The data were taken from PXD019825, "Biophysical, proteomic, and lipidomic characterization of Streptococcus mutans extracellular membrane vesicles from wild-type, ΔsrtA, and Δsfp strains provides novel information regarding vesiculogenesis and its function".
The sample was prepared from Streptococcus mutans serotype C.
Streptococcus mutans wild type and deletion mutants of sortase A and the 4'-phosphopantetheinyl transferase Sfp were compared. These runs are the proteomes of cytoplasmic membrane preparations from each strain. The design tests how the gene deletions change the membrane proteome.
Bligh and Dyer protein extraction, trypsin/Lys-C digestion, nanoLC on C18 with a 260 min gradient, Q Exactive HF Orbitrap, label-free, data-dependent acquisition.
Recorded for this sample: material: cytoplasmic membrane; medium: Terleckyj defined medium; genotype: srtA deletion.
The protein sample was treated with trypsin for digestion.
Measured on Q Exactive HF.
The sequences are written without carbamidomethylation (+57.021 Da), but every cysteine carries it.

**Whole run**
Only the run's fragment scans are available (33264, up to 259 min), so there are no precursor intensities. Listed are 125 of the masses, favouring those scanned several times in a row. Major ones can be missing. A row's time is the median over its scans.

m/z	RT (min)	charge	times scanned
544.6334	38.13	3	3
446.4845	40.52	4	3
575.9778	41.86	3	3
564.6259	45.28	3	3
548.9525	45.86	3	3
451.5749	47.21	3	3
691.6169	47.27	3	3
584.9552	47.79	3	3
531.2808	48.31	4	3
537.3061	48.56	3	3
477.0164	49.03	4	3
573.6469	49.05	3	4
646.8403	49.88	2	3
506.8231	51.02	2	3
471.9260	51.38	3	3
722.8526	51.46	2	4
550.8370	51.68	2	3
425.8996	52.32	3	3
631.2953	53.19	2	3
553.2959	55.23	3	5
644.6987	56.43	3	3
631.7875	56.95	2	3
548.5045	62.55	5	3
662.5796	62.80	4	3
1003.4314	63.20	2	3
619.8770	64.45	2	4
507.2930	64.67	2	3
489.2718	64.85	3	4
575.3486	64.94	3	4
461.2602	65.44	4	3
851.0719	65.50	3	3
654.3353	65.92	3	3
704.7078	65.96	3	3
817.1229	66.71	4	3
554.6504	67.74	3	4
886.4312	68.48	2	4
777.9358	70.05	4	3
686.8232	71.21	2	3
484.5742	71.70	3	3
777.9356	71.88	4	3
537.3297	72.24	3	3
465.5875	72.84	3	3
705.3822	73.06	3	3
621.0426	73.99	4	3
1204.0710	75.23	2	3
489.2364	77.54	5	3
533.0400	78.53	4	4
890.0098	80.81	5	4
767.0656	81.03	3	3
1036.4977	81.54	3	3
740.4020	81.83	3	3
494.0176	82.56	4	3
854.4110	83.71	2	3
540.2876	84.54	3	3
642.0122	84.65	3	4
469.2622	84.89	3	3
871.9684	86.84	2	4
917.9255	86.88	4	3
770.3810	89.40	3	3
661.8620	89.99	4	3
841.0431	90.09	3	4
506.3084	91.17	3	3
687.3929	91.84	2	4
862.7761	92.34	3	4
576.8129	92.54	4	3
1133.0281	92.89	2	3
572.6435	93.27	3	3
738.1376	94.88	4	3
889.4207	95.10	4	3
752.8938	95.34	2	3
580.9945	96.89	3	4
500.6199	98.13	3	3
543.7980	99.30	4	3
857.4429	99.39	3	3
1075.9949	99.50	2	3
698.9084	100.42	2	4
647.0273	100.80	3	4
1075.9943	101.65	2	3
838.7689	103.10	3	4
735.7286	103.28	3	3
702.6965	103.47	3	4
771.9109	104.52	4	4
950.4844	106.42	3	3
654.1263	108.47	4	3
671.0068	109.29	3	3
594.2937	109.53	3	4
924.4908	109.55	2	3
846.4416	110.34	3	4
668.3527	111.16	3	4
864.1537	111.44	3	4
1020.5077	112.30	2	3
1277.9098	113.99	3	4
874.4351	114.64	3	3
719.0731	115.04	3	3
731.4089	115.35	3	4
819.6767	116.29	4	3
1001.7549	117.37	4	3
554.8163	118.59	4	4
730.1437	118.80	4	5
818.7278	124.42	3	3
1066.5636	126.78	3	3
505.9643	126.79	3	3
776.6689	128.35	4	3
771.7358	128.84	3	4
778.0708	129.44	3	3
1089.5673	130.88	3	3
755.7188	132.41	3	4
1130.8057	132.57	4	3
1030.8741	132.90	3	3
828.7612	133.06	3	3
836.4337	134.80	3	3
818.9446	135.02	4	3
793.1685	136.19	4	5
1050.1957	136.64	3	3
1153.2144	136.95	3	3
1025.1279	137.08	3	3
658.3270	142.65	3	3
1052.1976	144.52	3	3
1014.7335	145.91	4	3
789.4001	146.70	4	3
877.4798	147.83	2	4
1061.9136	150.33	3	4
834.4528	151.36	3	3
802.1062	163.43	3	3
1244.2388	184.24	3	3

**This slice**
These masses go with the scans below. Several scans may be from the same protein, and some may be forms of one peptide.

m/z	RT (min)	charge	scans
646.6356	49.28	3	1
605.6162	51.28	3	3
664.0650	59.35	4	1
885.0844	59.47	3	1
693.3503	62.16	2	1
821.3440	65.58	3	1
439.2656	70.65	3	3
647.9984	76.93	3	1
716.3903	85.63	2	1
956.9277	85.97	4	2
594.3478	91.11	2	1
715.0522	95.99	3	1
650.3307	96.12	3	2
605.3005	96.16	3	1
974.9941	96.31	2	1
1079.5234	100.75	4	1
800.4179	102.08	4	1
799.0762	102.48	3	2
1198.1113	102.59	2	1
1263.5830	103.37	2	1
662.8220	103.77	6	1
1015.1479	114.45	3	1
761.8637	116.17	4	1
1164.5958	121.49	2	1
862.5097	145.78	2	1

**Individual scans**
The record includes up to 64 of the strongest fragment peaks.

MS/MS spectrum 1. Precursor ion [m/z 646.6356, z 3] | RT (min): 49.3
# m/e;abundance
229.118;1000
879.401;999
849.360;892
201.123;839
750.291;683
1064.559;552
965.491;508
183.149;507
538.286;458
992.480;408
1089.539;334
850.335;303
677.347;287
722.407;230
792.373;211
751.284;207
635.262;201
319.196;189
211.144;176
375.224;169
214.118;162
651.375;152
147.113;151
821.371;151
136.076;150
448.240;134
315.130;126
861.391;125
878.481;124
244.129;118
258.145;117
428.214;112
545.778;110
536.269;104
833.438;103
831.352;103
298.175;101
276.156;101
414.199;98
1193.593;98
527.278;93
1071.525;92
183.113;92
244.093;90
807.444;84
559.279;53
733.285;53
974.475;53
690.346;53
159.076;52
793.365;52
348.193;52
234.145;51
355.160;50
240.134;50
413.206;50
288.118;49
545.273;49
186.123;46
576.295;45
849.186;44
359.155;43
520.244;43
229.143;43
Matched peaks:
147.113  y1
183.149  int(PL-CO)
201.123  y2-NH3
211.144  int(PL)
244.129  b2
298.175  int(PLS)
319.196  y3
355.160  b3-H2O
359.155  int(TQE)
448.240  y4
520.244  b4
536.269  y10-H2O++
545.273  y10++
559.279  y5-NH3
576.295  y5
635.262  b5
677.347  y6
750.291  b6
792.373  y7
821.371  a7
831.352  b7-H2O
849.360  b7
861.391  y8-H2O
879.401  y8
974.475  y9-H2O
992.480  y9
1071.525  y10-H2O
1089.539  y10
Potential peptides:
1. KDEFDDVPLSDTQETAK: 99%
From: Mid-cell-anchored protein Z (mapZ, Q8DVK9)
Another precursor seems to contribute: VEVDQAIYVEK (2+), giving b2 229.118, y2 276.156, y3 375.224, y4 538.286, y6 722.407, y8 965.491, y9 1064.559

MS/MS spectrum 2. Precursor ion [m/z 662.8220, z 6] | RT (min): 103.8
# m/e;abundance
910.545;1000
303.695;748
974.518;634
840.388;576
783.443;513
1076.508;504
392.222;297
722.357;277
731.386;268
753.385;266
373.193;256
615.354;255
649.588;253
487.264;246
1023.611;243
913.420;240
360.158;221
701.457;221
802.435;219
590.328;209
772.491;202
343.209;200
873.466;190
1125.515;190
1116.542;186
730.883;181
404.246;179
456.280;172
Matched peaks: no ion series assigned
Potential peptides: not identified

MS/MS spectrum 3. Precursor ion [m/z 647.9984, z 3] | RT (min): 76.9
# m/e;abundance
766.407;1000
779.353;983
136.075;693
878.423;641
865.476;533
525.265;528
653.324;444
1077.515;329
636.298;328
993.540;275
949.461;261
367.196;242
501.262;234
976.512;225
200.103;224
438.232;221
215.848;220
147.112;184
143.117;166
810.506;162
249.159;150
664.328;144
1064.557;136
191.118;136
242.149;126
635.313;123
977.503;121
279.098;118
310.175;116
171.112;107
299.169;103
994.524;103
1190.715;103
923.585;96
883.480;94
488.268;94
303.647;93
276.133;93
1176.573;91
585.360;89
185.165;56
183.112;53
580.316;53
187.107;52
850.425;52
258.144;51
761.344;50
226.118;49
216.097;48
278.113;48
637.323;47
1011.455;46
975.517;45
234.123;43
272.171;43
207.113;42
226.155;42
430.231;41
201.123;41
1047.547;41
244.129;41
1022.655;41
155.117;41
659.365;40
Matched peaks:
136.075  immonium Y
143.117  int(VA-CO)
147.112  y1
171.112  int(VA)
200.103  int(AQ)
216.097  int(QS)
226.118  int(TAA-H2O)
242.149  int(LQ)
244.129  int(TAA)
258.144  b2
279.098  int(YD)
299.169  int(VAQ)
310.175  y2
367.196  y3
430.231  b4
438.232  y4
488.268  y9-H2O++
501.262  b5
525.265  y5
635.313  y6-H2O
636.298  y6-NH3
653.324  y6
664.328  b6
761.344  b7-H2O
766.407  y7
779.353  b7
850.425  a8
865.476  y8
878.423  b8
949.461  b9
975.517  y9-H2O
976.512  y9-NH3
993.540  y9
1047.547  y10-NH3
1077.515  b10
1176.573  b11
Potential peptides:
1. KETAAYDVAQVLQSAGYK: 90%
From: CoA-binding protein (IGS65_006360, A0AAX1K0T3)

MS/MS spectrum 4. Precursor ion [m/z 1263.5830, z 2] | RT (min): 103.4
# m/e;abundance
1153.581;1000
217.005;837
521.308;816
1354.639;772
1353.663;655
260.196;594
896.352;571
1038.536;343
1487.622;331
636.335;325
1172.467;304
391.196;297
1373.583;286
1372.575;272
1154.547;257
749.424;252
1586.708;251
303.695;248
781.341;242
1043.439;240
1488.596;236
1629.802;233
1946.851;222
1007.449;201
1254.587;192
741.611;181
Matched peaks:
260.196  y2
391.196  b3
521.308  y4
636.335  y5
749.424  y6
781.341  b7
896.352  b8
1038.536  y9
1043.439  b9
1153.581  y10
1172.467  b10
1254.587  prec-NH3++
1353.663  y12
1372.575  b12
1373.583  b12 iso1
1487.622  b13
1629.802  y14
1946.851  y17
Potential peptides:
1. KFDTSSDDFESIDTSTLDNFIK picked at isotope +1: 99%
From: Mid-cell-anchored protein Z (mapZ, Q8DVK9)

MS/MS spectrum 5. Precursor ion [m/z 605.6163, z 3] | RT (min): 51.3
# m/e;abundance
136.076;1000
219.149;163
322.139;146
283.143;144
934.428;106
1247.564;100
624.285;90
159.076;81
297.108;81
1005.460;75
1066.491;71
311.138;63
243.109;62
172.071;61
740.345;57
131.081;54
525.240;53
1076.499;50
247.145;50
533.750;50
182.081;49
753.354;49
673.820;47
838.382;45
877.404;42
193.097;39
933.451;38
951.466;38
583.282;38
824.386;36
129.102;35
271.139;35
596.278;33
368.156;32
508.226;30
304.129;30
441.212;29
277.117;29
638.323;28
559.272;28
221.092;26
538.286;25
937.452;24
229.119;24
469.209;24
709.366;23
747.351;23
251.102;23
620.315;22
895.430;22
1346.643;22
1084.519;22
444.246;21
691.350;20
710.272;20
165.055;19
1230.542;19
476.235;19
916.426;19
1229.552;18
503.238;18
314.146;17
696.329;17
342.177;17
Matched peaks:
131.081  a2
136.076  immonium Y
159.076  b2
172.071  int(GN)
182.081  y1
193.097  int(GY-CO)
219.149  int(FV-CO)
221.092  int(GY)
229.119  int(LD)
243.109  int(GNA)
247.145  int(FV)
271.139  int(VGN)
283.143  int(YF-CO)
297.108  y2
304.129  b3-H2O
311.138  int(YF)
314.146  int(GNAA)
322.139  b3
342.177  int(VGNA)
441.212  a4
444.246  int(SDKL)
469.209  b4
503.238  y9++
538.286  y4
624.285  y12++
673.820  y13++
740.345  y6
747.351  y14++
877.404  y7
934.428  y8
1005.460  y9
1076.499  y10
1229.552  y12-H2O
1230.542  y12-NH3
1247.564  y12
1346.643  y13
Potential peptides:
1. TGYFVGNAAGHSDKLDY: 99%
From: Mid-cell-anchored protein Z (mapZ, Q8DVK9)

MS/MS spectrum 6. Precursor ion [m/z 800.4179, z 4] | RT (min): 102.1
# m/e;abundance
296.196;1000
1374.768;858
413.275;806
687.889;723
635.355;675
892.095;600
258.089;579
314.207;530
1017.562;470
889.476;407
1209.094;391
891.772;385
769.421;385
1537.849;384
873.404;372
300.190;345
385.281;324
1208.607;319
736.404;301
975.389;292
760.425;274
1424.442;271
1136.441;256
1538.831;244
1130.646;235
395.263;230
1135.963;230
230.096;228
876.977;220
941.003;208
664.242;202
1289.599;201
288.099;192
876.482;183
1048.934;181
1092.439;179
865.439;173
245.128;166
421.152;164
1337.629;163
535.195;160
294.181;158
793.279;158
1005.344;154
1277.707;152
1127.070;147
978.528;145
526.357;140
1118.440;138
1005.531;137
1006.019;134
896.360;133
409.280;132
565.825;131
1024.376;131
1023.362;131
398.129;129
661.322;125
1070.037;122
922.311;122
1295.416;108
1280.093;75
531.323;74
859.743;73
Matched peaks:
230.096  int(PC-CO)
245.128  int(PF)
258.089  int(PC)
296.196  b3-H2O
300.190  int(SIV)
314.207  b3
385.281  a4
395.263  b4-H2O
413.275  b4
421.152  int(PCY)
526.357  b5
531.323  y4
535.195  int(PCYN)
565.825  y9++
687.889  y11++
760.425  y6
769.421  y12++
793.279  int(PCYNEE)
876.482  y14++
876.977  y14++ iso1
889.476  y7
891.772  y21+++
941.003  y15++
1005.531  y16++
1017.562  y8
1070.037  y17++
1127.070  y18++
1130.646  y9
1208.607  y19++
1277.707  y10
1280.093  y20-NH3++
1374.768  y11
1537.849  y12
Potential peptides:
1. LSIVIPCYNEEETIYPFLKETQKVER: 99%
From: Glycosyltransferase family 2 protein (IGS65_003960, I6L8M3)

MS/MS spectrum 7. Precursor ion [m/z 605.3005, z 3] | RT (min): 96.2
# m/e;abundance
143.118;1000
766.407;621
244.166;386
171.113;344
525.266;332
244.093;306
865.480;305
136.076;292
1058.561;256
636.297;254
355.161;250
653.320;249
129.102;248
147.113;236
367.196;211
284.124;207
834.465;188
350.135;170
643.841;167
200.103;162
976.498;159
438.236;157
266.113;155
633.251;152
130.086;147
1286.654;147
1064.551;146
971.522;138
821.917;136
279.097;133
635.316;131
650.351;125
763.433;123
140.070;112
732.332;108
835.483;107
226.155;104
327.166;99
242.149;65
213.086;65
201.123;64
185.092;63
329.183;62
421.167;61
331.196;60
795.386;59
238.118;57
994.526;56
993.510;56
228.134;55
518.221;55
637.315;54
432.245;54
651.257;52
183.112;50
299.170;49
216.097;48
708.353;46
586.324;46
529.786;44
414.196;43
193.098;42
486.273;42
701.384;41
Relative to scan 3, the neutral mass is about 128.09 Da lighter. Shared peaks include that scan's y1, y3, y4, y5, y6, y7 and y8. Shifted by that mass: scan 3's b7 to 651.257 (b6 here).
Matched peaks:
129.102  y1-H2O
130.086  y1-NH3
136.076  immonium Y
147.113  y1
200.103  int(AQ)
213.086  b2-H2O
216.097  int(QS)
242.149  int(LQ)
279.097  int(YD)
284.124  b3-H2O
299.170  int(VAQ)
327.166  y6++
329.183  int(LQS)
350.135  int(AYD)
355.161  b4-H2O
367.196  y3
438.236  y4
518.221  b5-H2O
525.266  y5
633.251  b6-H2O
635.316  y6-H2O
636.297  y6-NH3
651.257  b6
653.320  y6
766.407  y7
865.480  y8
976.498  y9-NH3
Potential peptides:
1. ETAAYDVAQVLQSAGYK: 90%
From: CoA-binding protein (IGS65_006360, A0AAX1K0T3)
Another precursor seems to contribute: AVGDALDLSHALAFTSPK (3+), giving b2 171.113, b3 228.134, y2 244.166, y3 331.196, b5 414.196, y4 432.245, y6 650.351, y7 763.433, y8 834.465, y9 971.522, y10 1058.561

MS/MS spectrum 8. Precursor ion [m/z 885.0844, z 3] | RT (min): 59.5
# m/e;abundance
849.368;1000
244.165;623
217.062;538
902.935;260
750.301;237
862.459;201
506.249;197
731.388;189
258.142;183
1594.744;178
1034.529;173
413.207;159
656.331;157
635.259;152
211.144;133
Relative to scan 1, this peptide measures about 715.35 Da heavier. Shared peaks include scan 1's b5, b6 and b7. Shifted by that mass, divided by the ion's charge: scan 1's y1 to 862.459 (y7 here), y3 to 1034.529 (y9 here), y8 to 1594.744 (y14 here), y10++ to 902.935 (y16++ here).
Matched peaks:
211.144  int(PL)
258.142  y2-H2O
413.207  int(PLSD)
506.249  y4
635.259  b5
750.301  b6
849.368  b7
862.459  y7
902.935  y16++
1034.529  y9
1594.744  y14
Potential peptides:
1. KDEFDDVPLSDTQETAKLDTEEK: 90%
From: Mid-cell-anchored protein Z (mapZ, Q8DVK9)

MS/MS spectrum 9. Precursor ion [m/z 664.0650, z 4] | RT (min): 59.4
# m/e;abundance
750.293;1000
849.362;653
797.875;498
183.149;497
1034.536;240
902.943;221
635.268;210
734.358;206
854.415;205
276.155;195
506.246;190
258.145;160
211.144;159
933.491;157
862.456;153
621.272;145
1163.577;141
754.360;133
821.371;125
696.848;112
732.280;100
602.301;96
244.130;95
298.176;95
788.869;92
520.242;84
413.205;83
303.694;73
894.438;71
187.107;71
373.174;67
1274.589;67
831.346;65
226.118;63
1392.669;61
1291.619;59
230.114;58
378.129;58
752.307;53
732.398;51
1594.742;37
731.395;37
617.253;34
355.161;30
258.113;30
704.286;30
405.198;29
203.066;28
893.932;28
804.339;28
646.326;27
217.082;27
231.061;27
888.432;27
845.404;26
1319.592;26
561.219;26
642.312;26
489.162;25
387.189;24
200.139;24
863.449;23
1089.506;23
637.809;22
The same neutral mass as scan 8, at another charge and at about the same time. Recurring here: scan 8's b5, b6, b7, y4, y7, y9, y14 and y16++.
Matched peaks:
183.149  int(PL-CO)
200.139  int(AK)
203.066  int(SD)
211.144  int(PL)
217.082  int(DT)
226.118  b2-H2O
230.114  int(TQ)
231.061  int(DD)
244.130  b2
258.145  y2-H2O
276.155  y2
298.176  int(PLS)
355.161  b3-H2O
373.174  b3
378.129  int(FDD)
387.189  y3-H2O
405.198  y3
413.205  int(PLSD)
506.246  y4
520.242  b4
602.301  y16+++
617.253  b5-H2O
621.272  y5
635.268  b5
637.809  y11-NH3++
642.312  int(PLSDTQ)
646.326  y11++
696.848  y12++
732.280  b6-H2O
734.358  y6
750.293  b6
754.360  y13++
788.869  y14-H2O++
797.875  y14++
821.371  a7
831.346  b7-H2O
845.404  y15-H2O++
849.362  b7
854.415  y15++
862.456  y7
893.932  y16-H2O++
894.438  y16-NH3++
902.943  y16++
933.491  y8
1034.536  y9
1163.577  y10
1594.742  y14
Potential peptides:
1. KDEFDDVPLSDTQETAKLDTEEK: 99%
From: Mid-cell-anchored protein Z (mapZ, Q8DVK9)

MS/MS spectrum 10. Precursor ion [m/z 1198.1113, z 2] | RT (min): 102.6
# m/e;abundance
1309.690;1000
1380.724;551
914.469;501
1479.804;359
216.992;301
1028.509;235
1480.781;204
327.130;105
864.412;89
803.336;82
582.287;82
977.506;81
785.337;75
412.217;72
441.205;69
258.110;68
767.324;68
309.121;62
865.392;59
Matched peaks:
258.110  b2
327.130  b3-H2O
441.205  b4-NH3
582.287  int(PNQEI)
785.337  b7-H2O
803.336  b7
914.469  y7
1028.509  y8
1309.690  y11
1380.724  y12
1479.804  y13
Potential peptides:
1. EQSLEDTIVAPAINPNQEIWK: 90%
From: Mid-cell-anchored protein Z (mapZ, Q8DVK9)

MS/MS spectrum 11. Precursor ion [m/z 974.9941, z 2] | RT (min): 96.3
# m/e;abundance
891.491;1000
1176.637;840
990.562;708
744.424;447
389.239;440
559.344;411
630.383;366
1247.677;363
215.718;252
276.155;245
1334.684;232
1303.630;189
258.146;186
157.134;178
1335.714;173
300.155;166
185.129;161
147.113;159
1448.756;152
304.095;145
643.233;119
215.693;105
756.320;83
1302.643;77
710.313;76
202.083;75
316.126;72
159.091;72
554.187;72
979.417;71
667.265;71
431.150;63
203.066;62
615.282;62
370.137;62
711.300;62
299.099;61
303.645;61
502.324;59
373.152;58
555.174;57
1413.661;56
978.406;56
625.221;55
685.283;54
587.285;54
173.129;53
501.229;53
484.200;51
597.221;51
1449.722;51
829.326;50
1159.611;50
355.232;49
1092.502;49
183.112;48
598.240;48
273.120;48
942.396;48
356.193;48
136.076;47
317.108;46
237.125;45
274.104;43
Matched peaks:
147.113  y1
157.134  a2
159.091  immonium W
185.129  b2
202.083  int(SN)
203.066  int(DS)
258.146  y2-H2O
273.120  int(NSA)
274.104  int(ADS)
276.155  y2
299.099  int(DSN-H2O)
300.155  b3
316.126  int(SNN)
317.108  int(DSN)
355.232  int(AGIL)
356.193  int(NAGI)
389.239  y3
431.150  int(DSNN)
484.200  b5-NH3
501.229  b5
502.324  y4
559.344  y5
598.240  b6-NH3
630.383  y6
685.283  b7-NH3
744.424  y7
756.320  b8-NH3
891.491  y8
942.396  b9-NH3
990.562  y9
1159.611  y10-NH3
1176.637  y10
1247.677  y11
1448.756  y13
Potential peptides:
1. IADSNNSAWVFNAGILEK: 99%
From: Mid-cell-anchored protein Z (mapZ, Q8DVK9)

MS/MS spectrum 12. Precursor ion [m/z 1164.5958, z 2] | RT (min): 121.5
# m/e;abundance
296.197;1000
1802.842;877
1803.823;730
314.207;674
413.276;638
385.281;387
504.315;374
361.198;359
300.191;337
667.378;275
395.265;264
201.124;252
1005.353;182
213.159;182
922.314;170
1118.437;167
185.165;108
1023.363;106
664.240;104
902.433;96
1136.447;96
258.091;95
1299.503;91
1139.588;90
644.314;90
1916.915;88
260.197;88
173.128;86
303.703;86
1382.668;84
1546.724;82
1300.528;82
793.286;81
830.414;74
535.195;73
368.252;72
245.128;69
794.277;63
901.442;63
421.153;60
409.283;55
Compared with scan 6, the neutral mass is about 870.47 Da lighter. Shared peaks include scan 6's b3 and b4. Shifted by that mass: that scan's y11 to 504.315 (y4 here), y12 to 667.378 (y5 here).
Matched peaks:
173.128  a2
185.165  int(IV-CO)
201.124  b2
213.159  int(IV)
245.128  int(PF)
258.091  int(PC)
260.197  y2
296.197  b3-H2O
300.191  int(SIV)
314.207  b3
385.281  a4
395.265  b4-H2O
413.276  b4
421.153  int(PCY)
504.315  y4
535.195  int(PCYN)
664.240  int(PCYNE)
667.378  y5
793.286  int(PCYNEE)
1139.588  y9
1382.668  y11
1802.842  y14
Potential peptides:
1. LSIVIPCYNEEETIYPFLK: 99%
From: Glycosyltransferase family 2 protein (IGS65_003960, I6L8M3)

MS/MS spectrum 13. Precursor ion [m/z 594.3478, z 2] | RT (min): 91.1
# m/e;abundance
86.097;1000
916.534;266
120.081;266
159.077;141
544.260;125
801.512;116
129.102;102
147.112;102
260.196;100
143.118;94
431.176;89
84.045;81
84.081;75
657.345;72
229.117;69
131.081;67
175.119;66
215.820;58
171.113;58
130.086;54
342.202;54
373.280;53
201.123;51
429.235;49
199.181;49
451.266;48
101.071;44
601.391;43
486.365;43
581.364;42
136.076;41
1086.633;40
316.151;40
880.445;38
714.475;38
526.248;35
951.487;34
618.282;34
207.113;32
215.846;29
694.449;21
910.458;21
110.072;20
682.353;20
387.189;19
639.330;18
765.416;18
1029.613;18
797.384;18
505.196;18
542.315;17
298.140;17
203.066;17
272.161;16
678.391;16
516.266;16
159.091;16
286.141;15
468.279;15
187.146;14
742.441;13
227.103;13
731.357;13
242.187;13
Matched peaks:
84.081  immonium K-NH3
86.097  immonium L/I
129.102  y1-H2O
130.086  y1-NH3
131.081  a2
143.118  int(GI-CO)
147.112  y1
159.077  b2
171.113  int(GI)
201.123  int(SL)
203.066  int(DS)
229.117  int(ID)
242.187  y2-H2O
260.196  y2
272.161  b3
286.141  int(GID)
298.140  int(IDS-H2O)
316.151  int(IDS)
342.202  int(LDL)
373.280  y3
387.189  b4
429.235  int(IDSL)
431.176  int(DSLD)
486.365  y4
601.391  y5
714.475  y6
801.512  y7
916.534  y8
1029.613  y9
1086.633  y10
Potential peptides:
1. TGIDSLDLIIK: 99%
From: TetR/AcrR family transcriptional regulator (IGS65_008345, A0AAX1K1R3)
Another precursor seems to contribute: KPEILIFDDSFSALDYKTDR (4+), giving y1 175.119, b4 468.279, b5 581.364, y5 682.353, b6 694.449, y7 910.458

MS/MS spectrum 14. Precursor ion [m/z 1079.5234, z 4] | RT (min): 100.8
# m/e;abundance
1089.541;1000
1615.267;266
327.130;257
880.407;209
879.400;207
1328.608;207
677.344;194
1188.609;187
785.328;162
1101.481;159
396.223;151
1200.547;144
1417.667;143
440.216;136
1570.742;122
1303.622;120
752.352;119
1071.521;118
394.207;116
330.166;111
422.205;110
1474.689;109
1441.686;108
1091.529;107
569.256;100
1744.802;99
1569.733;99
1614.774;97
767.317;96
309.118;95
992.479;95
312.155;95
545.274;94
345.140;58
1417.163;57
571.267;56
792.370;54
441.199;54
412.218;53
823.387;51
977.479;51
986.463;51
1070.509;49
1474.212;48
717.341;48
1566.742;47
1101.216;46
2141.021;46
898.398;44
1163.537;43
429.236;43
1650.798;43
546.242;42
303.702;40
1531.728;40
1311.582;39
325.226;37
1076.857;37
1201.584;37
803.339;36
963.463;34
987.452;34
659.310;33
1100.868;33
Matched peaks:
312.155  int(DVP)
327.130  b3-H2O
330.166  y6-H2O++
345.140  b3
396.223  int(PAIN)
429.236  int(DTIV)
440.216  b4-H2O
441.199  b4-NH3
545.274  y10++
569.256  b5-H2O
677.344  y6
785.328  b7-H2O
792.370  y7
803.339  b7
879.400  y8
880.407  y8 iso1
992.479  y9
1071.521  y10-H2O
1089.541  y10
1100.868  y29+++
1188.609  y11
1303.622  y12
1417.667  y24++
1474.689  y25++
1566.742  y27++
1615.267  y28++
1650.798  y29++
Potential peptides:
1. EQSLEDTIVAPAINPN(deam)QEIWKKDEFDDVPLSDTQETAK: 45%
2. EQSLEDTIVAPAINPNQ(deam)EIWKKDEFDDVPLSDTQETAK: 20%
3. EQSLEDTIVAPAIN(deam)PNQEIWKKDEFDDVPLSDTQETAK: 10%
From: Mid-cell-anchored protein Z (mapZ, Q8DVK9), if the peptide is right

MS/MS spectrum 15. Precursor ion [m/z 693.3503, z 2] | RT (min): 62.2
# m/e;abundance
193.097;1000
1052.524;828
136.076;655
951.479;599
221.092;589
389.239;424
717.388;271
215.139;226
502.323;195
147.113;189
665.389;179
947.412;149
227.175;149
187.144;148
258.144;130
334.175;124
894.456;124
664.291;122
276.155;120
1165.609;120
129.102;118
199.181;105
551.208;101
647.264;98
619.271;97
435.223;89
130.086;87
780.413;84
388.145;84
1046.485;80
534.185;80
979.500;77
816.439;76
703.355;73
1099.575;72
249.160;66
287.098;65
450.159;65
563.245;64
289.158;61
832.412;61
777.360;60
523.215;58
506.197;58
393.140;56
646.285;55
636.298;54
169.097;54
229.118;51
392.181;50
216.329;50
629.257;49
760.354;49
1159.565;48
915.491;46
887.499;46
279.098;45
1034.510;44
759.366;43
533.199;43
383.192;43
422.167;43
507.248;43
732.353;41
Matched peaks:
129.102  y1-H2O
130.086  y1-NH3
136.076  immonium Y
147.113  y1
187.144  int(IT-CO)
193.097  a2
199.181  int(IL-CO)
215.139  int(IT)
221.092  b2
227.175  int(IL)
258.144  y2-H2O
276.155  y2
279.098  int(DY)
287.098  int(GND)
334.175  b3
388.145  int(TGND)
389.239  y3
392.181  int(DYI)
393.140  int(NDY)
435.223  b4
450.159  int(GNDY)
502.323  y4
665.389  y5
780.413  y6
894.456  y7
951.479  y8
1034.510  y9-H2O
1052.524  y9
1165.609  y10
Potential peptides:
1. GYITGNDYILEK: 99%
From: Mid-cell-anchored protein Z (mapZ, Q8DVK9)
Another precursor seems to contribute: RLTQM(ox)GIYPAVDPLASSSR (3+), giving y5 507.248, b6 703.355, y7 717.388, b7 816.439, y8 832.412, b8 979.500, y11 1099.575

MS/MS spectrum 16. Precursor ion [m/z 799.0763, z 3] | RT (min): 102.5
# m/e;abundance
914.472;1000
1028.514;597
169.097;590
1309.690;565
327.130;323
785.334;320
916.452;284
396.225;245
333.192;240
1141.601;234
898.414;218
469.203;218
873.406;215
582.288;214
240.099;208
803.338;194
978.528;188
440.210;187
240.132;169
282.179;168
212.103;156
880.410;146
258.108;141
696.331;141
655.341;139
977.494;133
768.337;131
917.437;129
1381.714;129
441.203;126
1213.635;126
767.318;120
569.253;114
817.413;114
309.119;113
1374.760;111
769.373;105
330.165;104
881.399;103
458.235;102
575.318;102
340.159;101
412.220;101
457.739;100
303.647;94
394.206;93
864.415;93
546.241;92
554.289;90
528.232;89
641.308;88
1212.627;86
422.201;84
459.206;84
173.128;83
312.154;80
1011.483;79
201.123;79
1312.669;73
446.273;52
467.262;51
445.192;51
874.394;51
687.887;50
Same neutral mass as scan 10, at another charge and at about the same time. Recurring here: scan 10's b2, b7, y7, y8 and y11.
Matched peaks:
169.097  int(AP)
173.128  int(SL-CO)
201.123  int(SL)
212.103  int(NP)
240.099  b2-H2O
240.132  int(APA)
258.108  b2
282.179  int(PAI)
312.154  int(SLE-H2O)
327.130  b3-H2O
330.165  int(SLE)
333.192  y2
340.159  int(PNQ)
396.225  int(PAIN)
440.210  b4-H2O
441.203  b4-NH3
445.192  int(SLED)
446.273  y3
457.739  y7++
459.206  int(LEDT)
469.203  int(PNQE)
569.253  b5-H2O
575.318  y4
582.288  int(PNQEI)
655.341  y11++
785.334  b7-H2O
803.338  b7
817.413  y6
898.414  b8-H2O
914.472  y7
1011.483  y8-NH3
1028.514  y8
1141.601  y9
1212.627  y10
1213.635  y10 iso1
1309.690  y11
Potential peptides:
1. EQSLEDTIVAPAINPNQEIWK: 99%
From: Mid-cell-anchored protein Z (mapZ, Q8DVK9)

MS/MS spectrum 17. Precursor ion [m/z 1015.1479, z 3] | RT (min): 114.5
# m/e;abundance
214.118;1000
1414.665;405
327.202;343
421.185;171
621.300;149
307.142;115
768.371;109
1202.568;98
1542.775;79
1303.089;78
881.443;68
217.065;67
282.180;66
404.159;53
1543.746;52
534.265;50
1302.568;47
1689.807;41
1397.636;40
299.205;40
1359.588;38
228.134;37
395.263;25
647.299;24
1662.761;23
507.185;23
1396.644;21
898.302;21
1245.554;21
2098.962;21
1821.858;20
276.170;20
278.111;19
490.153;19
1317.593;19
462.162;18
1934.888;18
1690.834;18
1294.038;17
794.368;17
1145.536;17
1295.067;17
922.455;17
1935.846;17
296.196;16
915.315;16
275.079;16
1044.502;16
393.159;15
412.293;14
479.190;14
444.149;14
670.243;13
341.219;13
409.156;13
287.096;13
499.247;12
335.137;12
Matched peaks:
214.118  b2
228.134  int(NI)
275.079  int(NC)
276.170  int(FK)
278.111  int(YN)
287.096  int(NGN(deam))
299.205  a3
307.142  y2
327.202  b3
341.219  int(NII)
393.159  int(NMF)
404.159  y3-NH3
421.185  y3
534.265  y4
621.300  y5
647.299  int(PDGTYL)
768.371  y6
881.443  y7
1044.502  y8
1202.568  y10
1245.554  y21++
1294.038  y22-NH3++
1302.568  y22++
1317.593  y11
1396.644  y12-H2O
1397.636  y12-NH3
1414.665  y12
1542.775  y13
1689.807  y14
1934.888  y16
Potential peptides:
1. VNIINGN(deam)GYYNMFKPDGTYLFSINCK: 75%
2. VNIINGNGYYN(deam)MFKPDGTYLFSINCK: 15%
3. VNIIN(deam)GNGYYNMFKPDGTYLFSINCK: 5%
From: Mid-cell-anchored protein Z (mapZ, Q8DVK9)

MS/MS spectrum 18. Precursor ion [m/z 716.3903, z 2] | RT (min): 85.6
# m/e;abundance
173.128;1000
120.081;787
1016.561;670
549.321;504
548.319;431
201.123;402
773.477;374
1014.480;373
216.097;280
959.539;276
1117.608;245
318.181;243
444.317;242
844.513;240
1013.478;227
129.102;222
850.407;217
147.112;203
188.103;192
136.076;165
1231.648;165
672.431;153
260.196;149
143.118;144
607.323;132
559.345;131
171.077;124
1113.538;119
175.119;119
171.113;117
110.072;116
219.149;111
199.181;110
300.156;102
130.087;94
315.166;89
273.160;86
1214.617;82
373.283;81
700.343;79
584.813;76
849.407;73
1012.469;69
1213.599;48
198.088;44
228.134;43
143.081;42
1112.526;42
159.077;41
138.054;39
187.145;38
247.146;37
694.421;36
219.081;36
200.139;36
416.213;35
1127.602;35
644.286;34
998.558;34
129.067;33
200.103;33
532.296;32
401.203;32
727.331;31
Matched peaks:
129.102  y1-H2O
130.087  y1-NH3
147.112  y1
159.077  int(TG)
173.128  a2
188.103  int(NT-CO)
198.088  int(NT-H2O)
200.139  int(LN-CO)
201.123  b2
216.097  int(NT)
228.134  int(LN)
260.196  y2
300.156  int(LDA)
315.166  b3
373.283  y3
401.203  int(N(deam)ATL)
416.213  b4
444.317  y4
559.345  y5
607.323  y12-H2O++
672.431  y6
773.477  y7
844.513  y8
959.539  y9
998.558  y10-H2O
1016.561  y10
1117.608  y11
1214.617  y12-NH3
1231.648  y12
Potential peptides:
1. SLNTGN(deam)ATLDALLK: 99%
From: Mid-cell-anchored protein Z (mapZ, Q8DVK9)

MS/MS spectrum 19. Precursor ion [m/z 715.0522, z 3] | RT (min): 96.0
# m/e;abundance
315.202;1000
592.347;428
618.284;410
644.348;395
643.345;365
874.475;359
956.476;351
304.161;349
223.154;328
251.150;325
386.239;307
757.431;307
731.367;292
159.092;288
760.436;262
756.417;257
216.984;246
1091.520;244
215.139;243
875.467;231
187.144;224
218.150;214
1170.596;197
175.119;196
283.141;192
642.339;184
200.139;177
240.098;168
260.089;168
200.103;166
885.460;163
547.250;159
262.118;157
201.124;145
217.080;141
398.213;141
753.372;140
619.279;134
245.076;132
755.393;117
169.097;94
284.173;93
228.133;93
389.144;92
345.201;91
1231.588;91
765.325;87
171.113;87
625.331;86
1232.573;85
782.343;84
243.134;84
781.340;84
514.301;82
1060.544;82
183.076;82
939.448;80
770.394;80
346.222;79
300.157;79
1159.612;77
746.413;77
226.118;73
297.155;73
Matched peaks:
159.092  immonium W
223.154  a2
251.150  b2
283.141  int(PAN)
284.173  y2
345.201  b6++
346.222  b3-H2O
398.213  y3
592.347  b5
642.339  y5
753.372  y6-NH3
760.436  b7
770.394  y6
874.475  b8
939.448  y7-NH3
956.476  y7
1170.596  y9
Potential peptides:
1. HILIDPANVTIWQMINHK: 99%
From: Transport permease protein (rgpCc, O82875)
Another precursor seems to contribute: DGSFFNIETDEELEQAPAK (3+), giving y2 218.150, b3 260.089, y3 315.202, y4 386.239, y5 514.301, y8 885.460

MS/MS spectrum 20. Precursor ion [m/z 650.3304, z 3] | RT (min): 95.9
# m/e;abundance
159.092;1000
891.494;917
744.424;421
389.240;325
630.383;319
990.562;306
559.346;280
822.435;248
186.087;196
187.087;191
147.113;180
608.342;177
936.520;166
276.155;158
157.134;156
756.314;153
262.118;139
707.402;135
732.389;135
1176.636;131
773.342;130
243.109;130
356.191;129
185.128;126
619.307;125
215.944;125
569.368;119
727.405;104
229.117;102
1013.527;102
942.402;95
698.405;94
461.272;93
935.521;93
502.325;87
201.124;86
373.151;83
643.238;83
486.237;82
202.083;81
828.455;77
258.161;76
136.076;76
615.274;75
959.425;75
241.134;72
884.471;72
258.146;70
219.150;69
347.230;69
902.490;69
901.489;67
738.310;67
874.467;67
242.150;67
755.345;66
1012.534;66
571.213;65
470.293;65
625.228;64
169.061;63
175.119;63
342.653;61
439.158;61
The same neutral mass as scan 11, in a different charge state and at about the same time. Recurring here: that scan's y3, y4, y5, y6, y7, y8, y9 and y10.
Matched peaks:
147.113  y1
157.134  a2
159.092  immonium W
185.128  b2
186.087  int(NA)
202.083  int(SN)
242.150  int(AGI)
243.109  int(NAG)
258.146  y2-H2O
262.118  int(FN)
276.155  y2
356.191  int(NAGI)
389.240  y3
502.325  y4
559.346  y5
615.274  b6
630.383  y6
727.405  y7-NH3
744.424  y7
756.314  b8-NH3
773.342  b8
874.467  y8-NH3
891.494  y8
942.402  b9-NH3
959.425  b9
990.562  y9
1176.636  y10
Potential peptides:
1. IADSNNSAWVFNAGILEK: 99%
From: Mid-cell-anchored protein Z (mapZ, Q8DVK9)
Another precursor seems to contribute: KLDLVEEGQLDVFNSLK (3+), giving y3 347.230, y4 461.272, b5 569.368, y5 608.342, b6 698.405, y7 822.435, b8 884.471, y8 935.521, b9 1012.534

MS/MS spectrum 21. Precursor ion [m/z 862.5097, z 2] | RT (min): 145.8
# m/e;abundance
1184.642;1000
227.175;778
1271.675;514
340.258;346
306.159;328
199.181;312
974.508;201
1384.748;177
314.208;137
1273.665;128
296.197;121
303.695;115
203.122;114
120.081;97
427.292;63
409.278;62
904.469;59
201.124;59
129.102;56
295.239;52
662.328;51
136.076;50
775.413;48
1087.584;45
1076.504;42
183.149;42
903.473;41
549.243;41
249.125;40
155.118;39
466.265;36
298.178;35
Matched peaks:
199.181  a2
201.124  int(LS)
227.175  b2
296.197  int(LLS-H2O)
298.178  int(LSP)
306.159  y2
314.208  int(LLS)
340.258  b3
427.292  int(LLLS)
549.243  y4
662.328  y5
775.413  y6
903.473  y7
974.508  y8
1087.584  y9
1184.642  y10
1271.675  y11
1384.748  y12
Potential peptides:
1. LLLLSPIAQIIQDMR: 99%
From: Transport permease protein (rgpCc, O82875)

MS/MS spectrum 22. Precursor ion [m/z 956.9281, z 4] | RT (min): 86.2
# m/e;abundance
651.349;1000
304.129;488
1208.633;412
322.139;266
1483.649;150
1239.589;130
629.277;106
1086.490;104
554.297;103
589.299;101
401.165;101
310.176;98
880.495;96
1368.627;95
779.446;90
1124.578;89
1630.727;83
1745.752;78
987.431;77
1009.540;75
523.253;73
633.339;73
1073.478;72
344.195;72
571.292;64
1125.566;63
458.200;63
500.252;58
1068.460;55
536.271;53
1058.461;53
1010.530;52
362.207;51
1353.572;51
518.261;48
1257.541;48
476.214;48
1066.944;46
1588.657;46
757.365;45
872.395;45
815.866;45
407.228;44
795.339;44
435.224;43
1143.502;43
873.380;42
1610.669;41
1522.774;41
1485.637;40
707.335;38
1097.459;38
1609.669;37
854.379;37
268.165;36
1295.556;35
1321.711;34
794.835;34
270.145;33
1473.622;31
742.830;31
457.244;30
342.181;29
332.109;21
Matched peaks:
270.145  int(TAP)
304.129  b3-H2O
310.176  y2
322.139  b3
332.109  int(SED)
342.181  int(PPF)
344.195  int(FLT-H2O)
362.207  int(FLT)
401.165  int(PTSD)
407.228  a4
435.224  b4
457.244  y3
518.261  b5-H2O
536.271  b5
554.297  y4
589.299  b6-H2O
629.277  int(PTSDLD)
651.349  y5
779.446  y6
815.866  y13++
873.380  y14++
880.495  y7
1009.540  y8
1066.944  y18++
1239.589  y10
1295.556  y22++
1368.627  y11
1483.649  y12
1630.727  y13
1745.752  y14
Potential peptides:
1. SSFLTAPTSDLDKDDVGNSEDFDEDDETKPPFYK: 99%
From: Mid-cell-anchored protein Z (mapZ, Q8DVK9)

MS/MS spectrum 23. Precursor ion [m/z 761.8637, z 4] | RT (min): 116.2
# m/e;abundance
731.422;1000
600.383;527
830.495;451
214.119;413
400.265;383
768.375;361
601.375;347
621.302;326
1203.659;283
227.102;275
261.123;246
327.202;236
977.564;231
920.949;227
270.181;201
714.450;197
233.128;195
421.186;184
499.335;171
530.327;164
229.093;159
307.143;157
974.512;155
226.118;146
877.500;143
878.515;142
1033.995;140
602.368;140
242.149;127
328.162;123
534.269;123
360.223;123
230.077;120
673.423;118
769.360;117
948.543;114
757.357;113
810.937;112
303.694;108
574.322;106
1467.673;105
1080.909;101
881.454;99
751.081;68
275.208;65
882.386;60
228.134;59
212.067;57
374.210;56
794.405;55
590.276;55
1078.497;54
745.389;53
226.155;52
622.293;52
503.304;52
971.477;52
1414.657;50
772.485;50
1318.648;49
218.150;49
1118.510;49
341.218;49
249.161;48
Matched peaks:
214.119  b2
307.143  y2
327.202  b3
421.186  y3
534.269  y4
621.302  y5
757.357  prec-NH3++++
768.375  y6
881.454  y7
1414.657  y12
Potential peptides:
1. VNIINGN(deam)GYYNMFKPDGTYLFSINCK picked at isotope +1: 45%
2. VNIIN(deam)GNGYYNMFKPDGTYLFSINCK picked at isotope +1: 35%
3. VNIINGNGYYN(deam)MFKPDGTYLFSINCK picked at isotope +1: 5%
From: Mid-cell-anchored protein Z (mapZ, Q8DVK9)

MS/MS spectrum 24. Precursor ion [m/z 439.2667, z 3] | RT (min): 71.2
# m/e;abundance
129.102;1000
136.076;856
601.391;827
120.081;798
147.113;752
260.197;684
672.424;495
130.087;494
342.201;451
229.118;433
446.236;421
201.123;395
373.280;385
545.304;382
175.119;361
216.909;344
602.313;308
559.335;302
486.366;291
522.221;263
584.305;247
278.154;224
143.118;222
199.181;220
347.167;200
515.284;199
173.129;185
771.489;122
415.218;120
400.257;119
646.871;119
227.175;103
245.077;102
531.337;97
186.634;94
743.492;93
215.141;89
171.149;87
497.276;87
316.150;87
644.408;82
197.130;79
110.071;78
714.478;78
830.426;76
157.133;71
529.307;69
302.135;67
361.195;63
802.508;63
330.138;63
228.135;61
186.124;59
Compared with scan 13, the neutral mass is about 128.10 Da heavier. Recurring here: that scan's y1, y2, y3, y4, y5 and y6. Moved by the same mass: scan 13's b3 to 400.257 (b4 here), b4 to 515.284 (b5 here).
Matched peaks:
129.102  y1-H2O
130.087  y1-NH3
147.113  y1
260.197  y2
316.150  int(IDS)
342.201  int(LDL)
373.280  y3
400.257  b4
486.366  y4
497.276  b5-H2O
515.284  b5
584.305  b6-H2O
601.391  y5
602.313  b6
714.478  y6
830.426  b8
Potential peptides:
1. KTGIDSLDLIIK: 99%
From: TetR/AcrR family transcriptional regulator (IGS65_008345, A0AAX1K1R3)
Another precursor seems to contribute: LRFAALVVVGDR (3+), giving y1 175.119, y3 347.167, y4 446.236, y5 545.304, b5 559.335, b6 672.424, b7 771.489

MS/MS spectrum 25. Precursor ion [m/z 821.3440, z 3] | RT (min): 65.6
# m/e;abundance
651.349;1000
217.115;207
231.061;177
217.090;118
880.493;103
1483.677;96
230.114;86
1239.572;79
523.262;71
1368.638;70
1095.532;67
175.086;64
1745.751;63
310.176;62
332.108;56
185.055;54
Compared with scan 22, the neutral mass is about 1362.67 Da lighter. Shared peaks include that scan's y2, y5, y7, y11 and y14.
Matched peaks:
231.061  b2
310.176  y2
332.108  int(SED)
651.349  y5
880.493  y7
1368.638  y11
1745.751  y14
Potential peptides:
1. DDVGNSEDFDEDDETKPPFYK: 90%
From: Mid-cell-anchored protein Z (mapZ, Q8DVK9)

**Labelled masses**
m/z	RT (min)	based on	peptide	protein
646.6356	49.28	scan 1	KDEFDDVPLSDTQETAK	mapZ
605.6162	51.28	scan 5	TGYFVGNAAGHSDKLDY	mapZ
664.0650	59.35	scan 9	KDEFDDVPLSDTQETAKLDTEEK	mapZ
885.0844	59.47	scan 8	KDEFDDVPLSDTQETAKLDTEEK	mapZ
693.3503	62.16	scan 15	GYITGNDYILEK	mapZ
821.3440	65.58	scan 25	DDVGNSEDFDEDDETKPPFYK	mapZ
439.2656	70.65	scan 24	KTGIDSLDLIIK	TetR/AcrR family transcriptional regulator (A0AAX1K1R3)
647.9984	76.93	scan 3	KETAAYDVAQVLQSAGYK	CoA-binding protein (A0AAX1K0T3)
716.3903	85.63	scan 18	SLNTGN(deam)ATLDALLK	mapZ
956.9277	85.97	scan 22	SSFLTAPTSDLDKDDVGNSEDFDEDDETKPPFYK	mapZ
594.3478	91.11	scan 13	TGIDSLDLIIK	TetR/AcrR family transcriptional regulator (A0AAX1K1R3)
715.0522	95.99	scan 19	HILIDPANVTIWQMINHK	rgpCc
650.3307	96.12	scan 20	IADSNNSAWVFNAGILEK	mapZ
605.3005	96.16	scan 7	ETAAYDVAQVLQSAGYK	CoA-binding protein (A0AAX1K0T3)
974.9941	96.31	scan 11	IADSNNSAWVFNAGILEK	mapZ
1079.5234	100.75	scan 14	EQSLEDTIVAPAINPN(deam)QEIWKKDEFDDVPLSDTQETAK (only a guess)	mapZ, if the peptide is right
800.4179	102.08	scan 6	LSIVIPCYNEEETIYPFLKETQKVER	Glycosyltransferase family 2 protein (I6L8M3)
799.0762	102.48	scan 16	EQSLEDTIVAPAINPNQEIWK	mapZ
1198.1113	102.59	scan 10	EQSLEDTIVAPAINPNQEIWK	mapZ
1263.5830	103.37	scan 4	KFDTSSDDFESIDTSTLDNFIK picked at isotope +1	mapZ
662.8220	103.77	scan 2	unlabelled	-
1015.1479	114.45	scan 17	VNIINGN(deam)GYYNMFKPDGTYLFSINCK (site uncertain)	mapZ
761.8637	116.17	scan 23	VNIINGN(deam)GYYNMFKPDGTYLFSINCK picked at isotope +1 (uncertain)	mapZ
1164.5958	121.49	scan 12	LSIVIPCYNEEETIYPFLK	Glycosyltransferase family 2 protein (I6L8M3)
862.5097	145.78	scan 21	LLLLSPIAQIIQDMR	rgpCc

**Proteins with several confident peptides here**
- Scans 1, 4, 5, 8, 9, 10, 11, 15, 16, 17, 18, 20, 22, 23 and 25: 11 peptides of Mid-cell-anchored protein Z (mapZ, Q8DVK9). These scans cover residues 39-60, 95-172, 319-332, 441-458 and 467-521 of its 521 residues. Scan 14 may belong here too.
- Scans 3 and 7: 2 peptides of CoA-binding protein (IGS65_006360, A0AAX1K0T3). These scans cover residues 32-49 of its 142 residues.
- Scans 6 and 12: 2 peptides of Glycosyltransferase family 2 protein (IGS65_003960, I6L8M3). These scans cover residues 4-29 of its 308 residues.
- Scans 13 and 24: 2 peptides of TetR/AcrR family transcriptional regulator (IGS65_008345, A0AAX1K1R3). These scans cover residues 192-203 of its 206 residues.
- Scans 19 and 21: 2 peptides of Transport permease protein (rgpCc, O82875). These scans cover residues 205-237 of its 269 residues.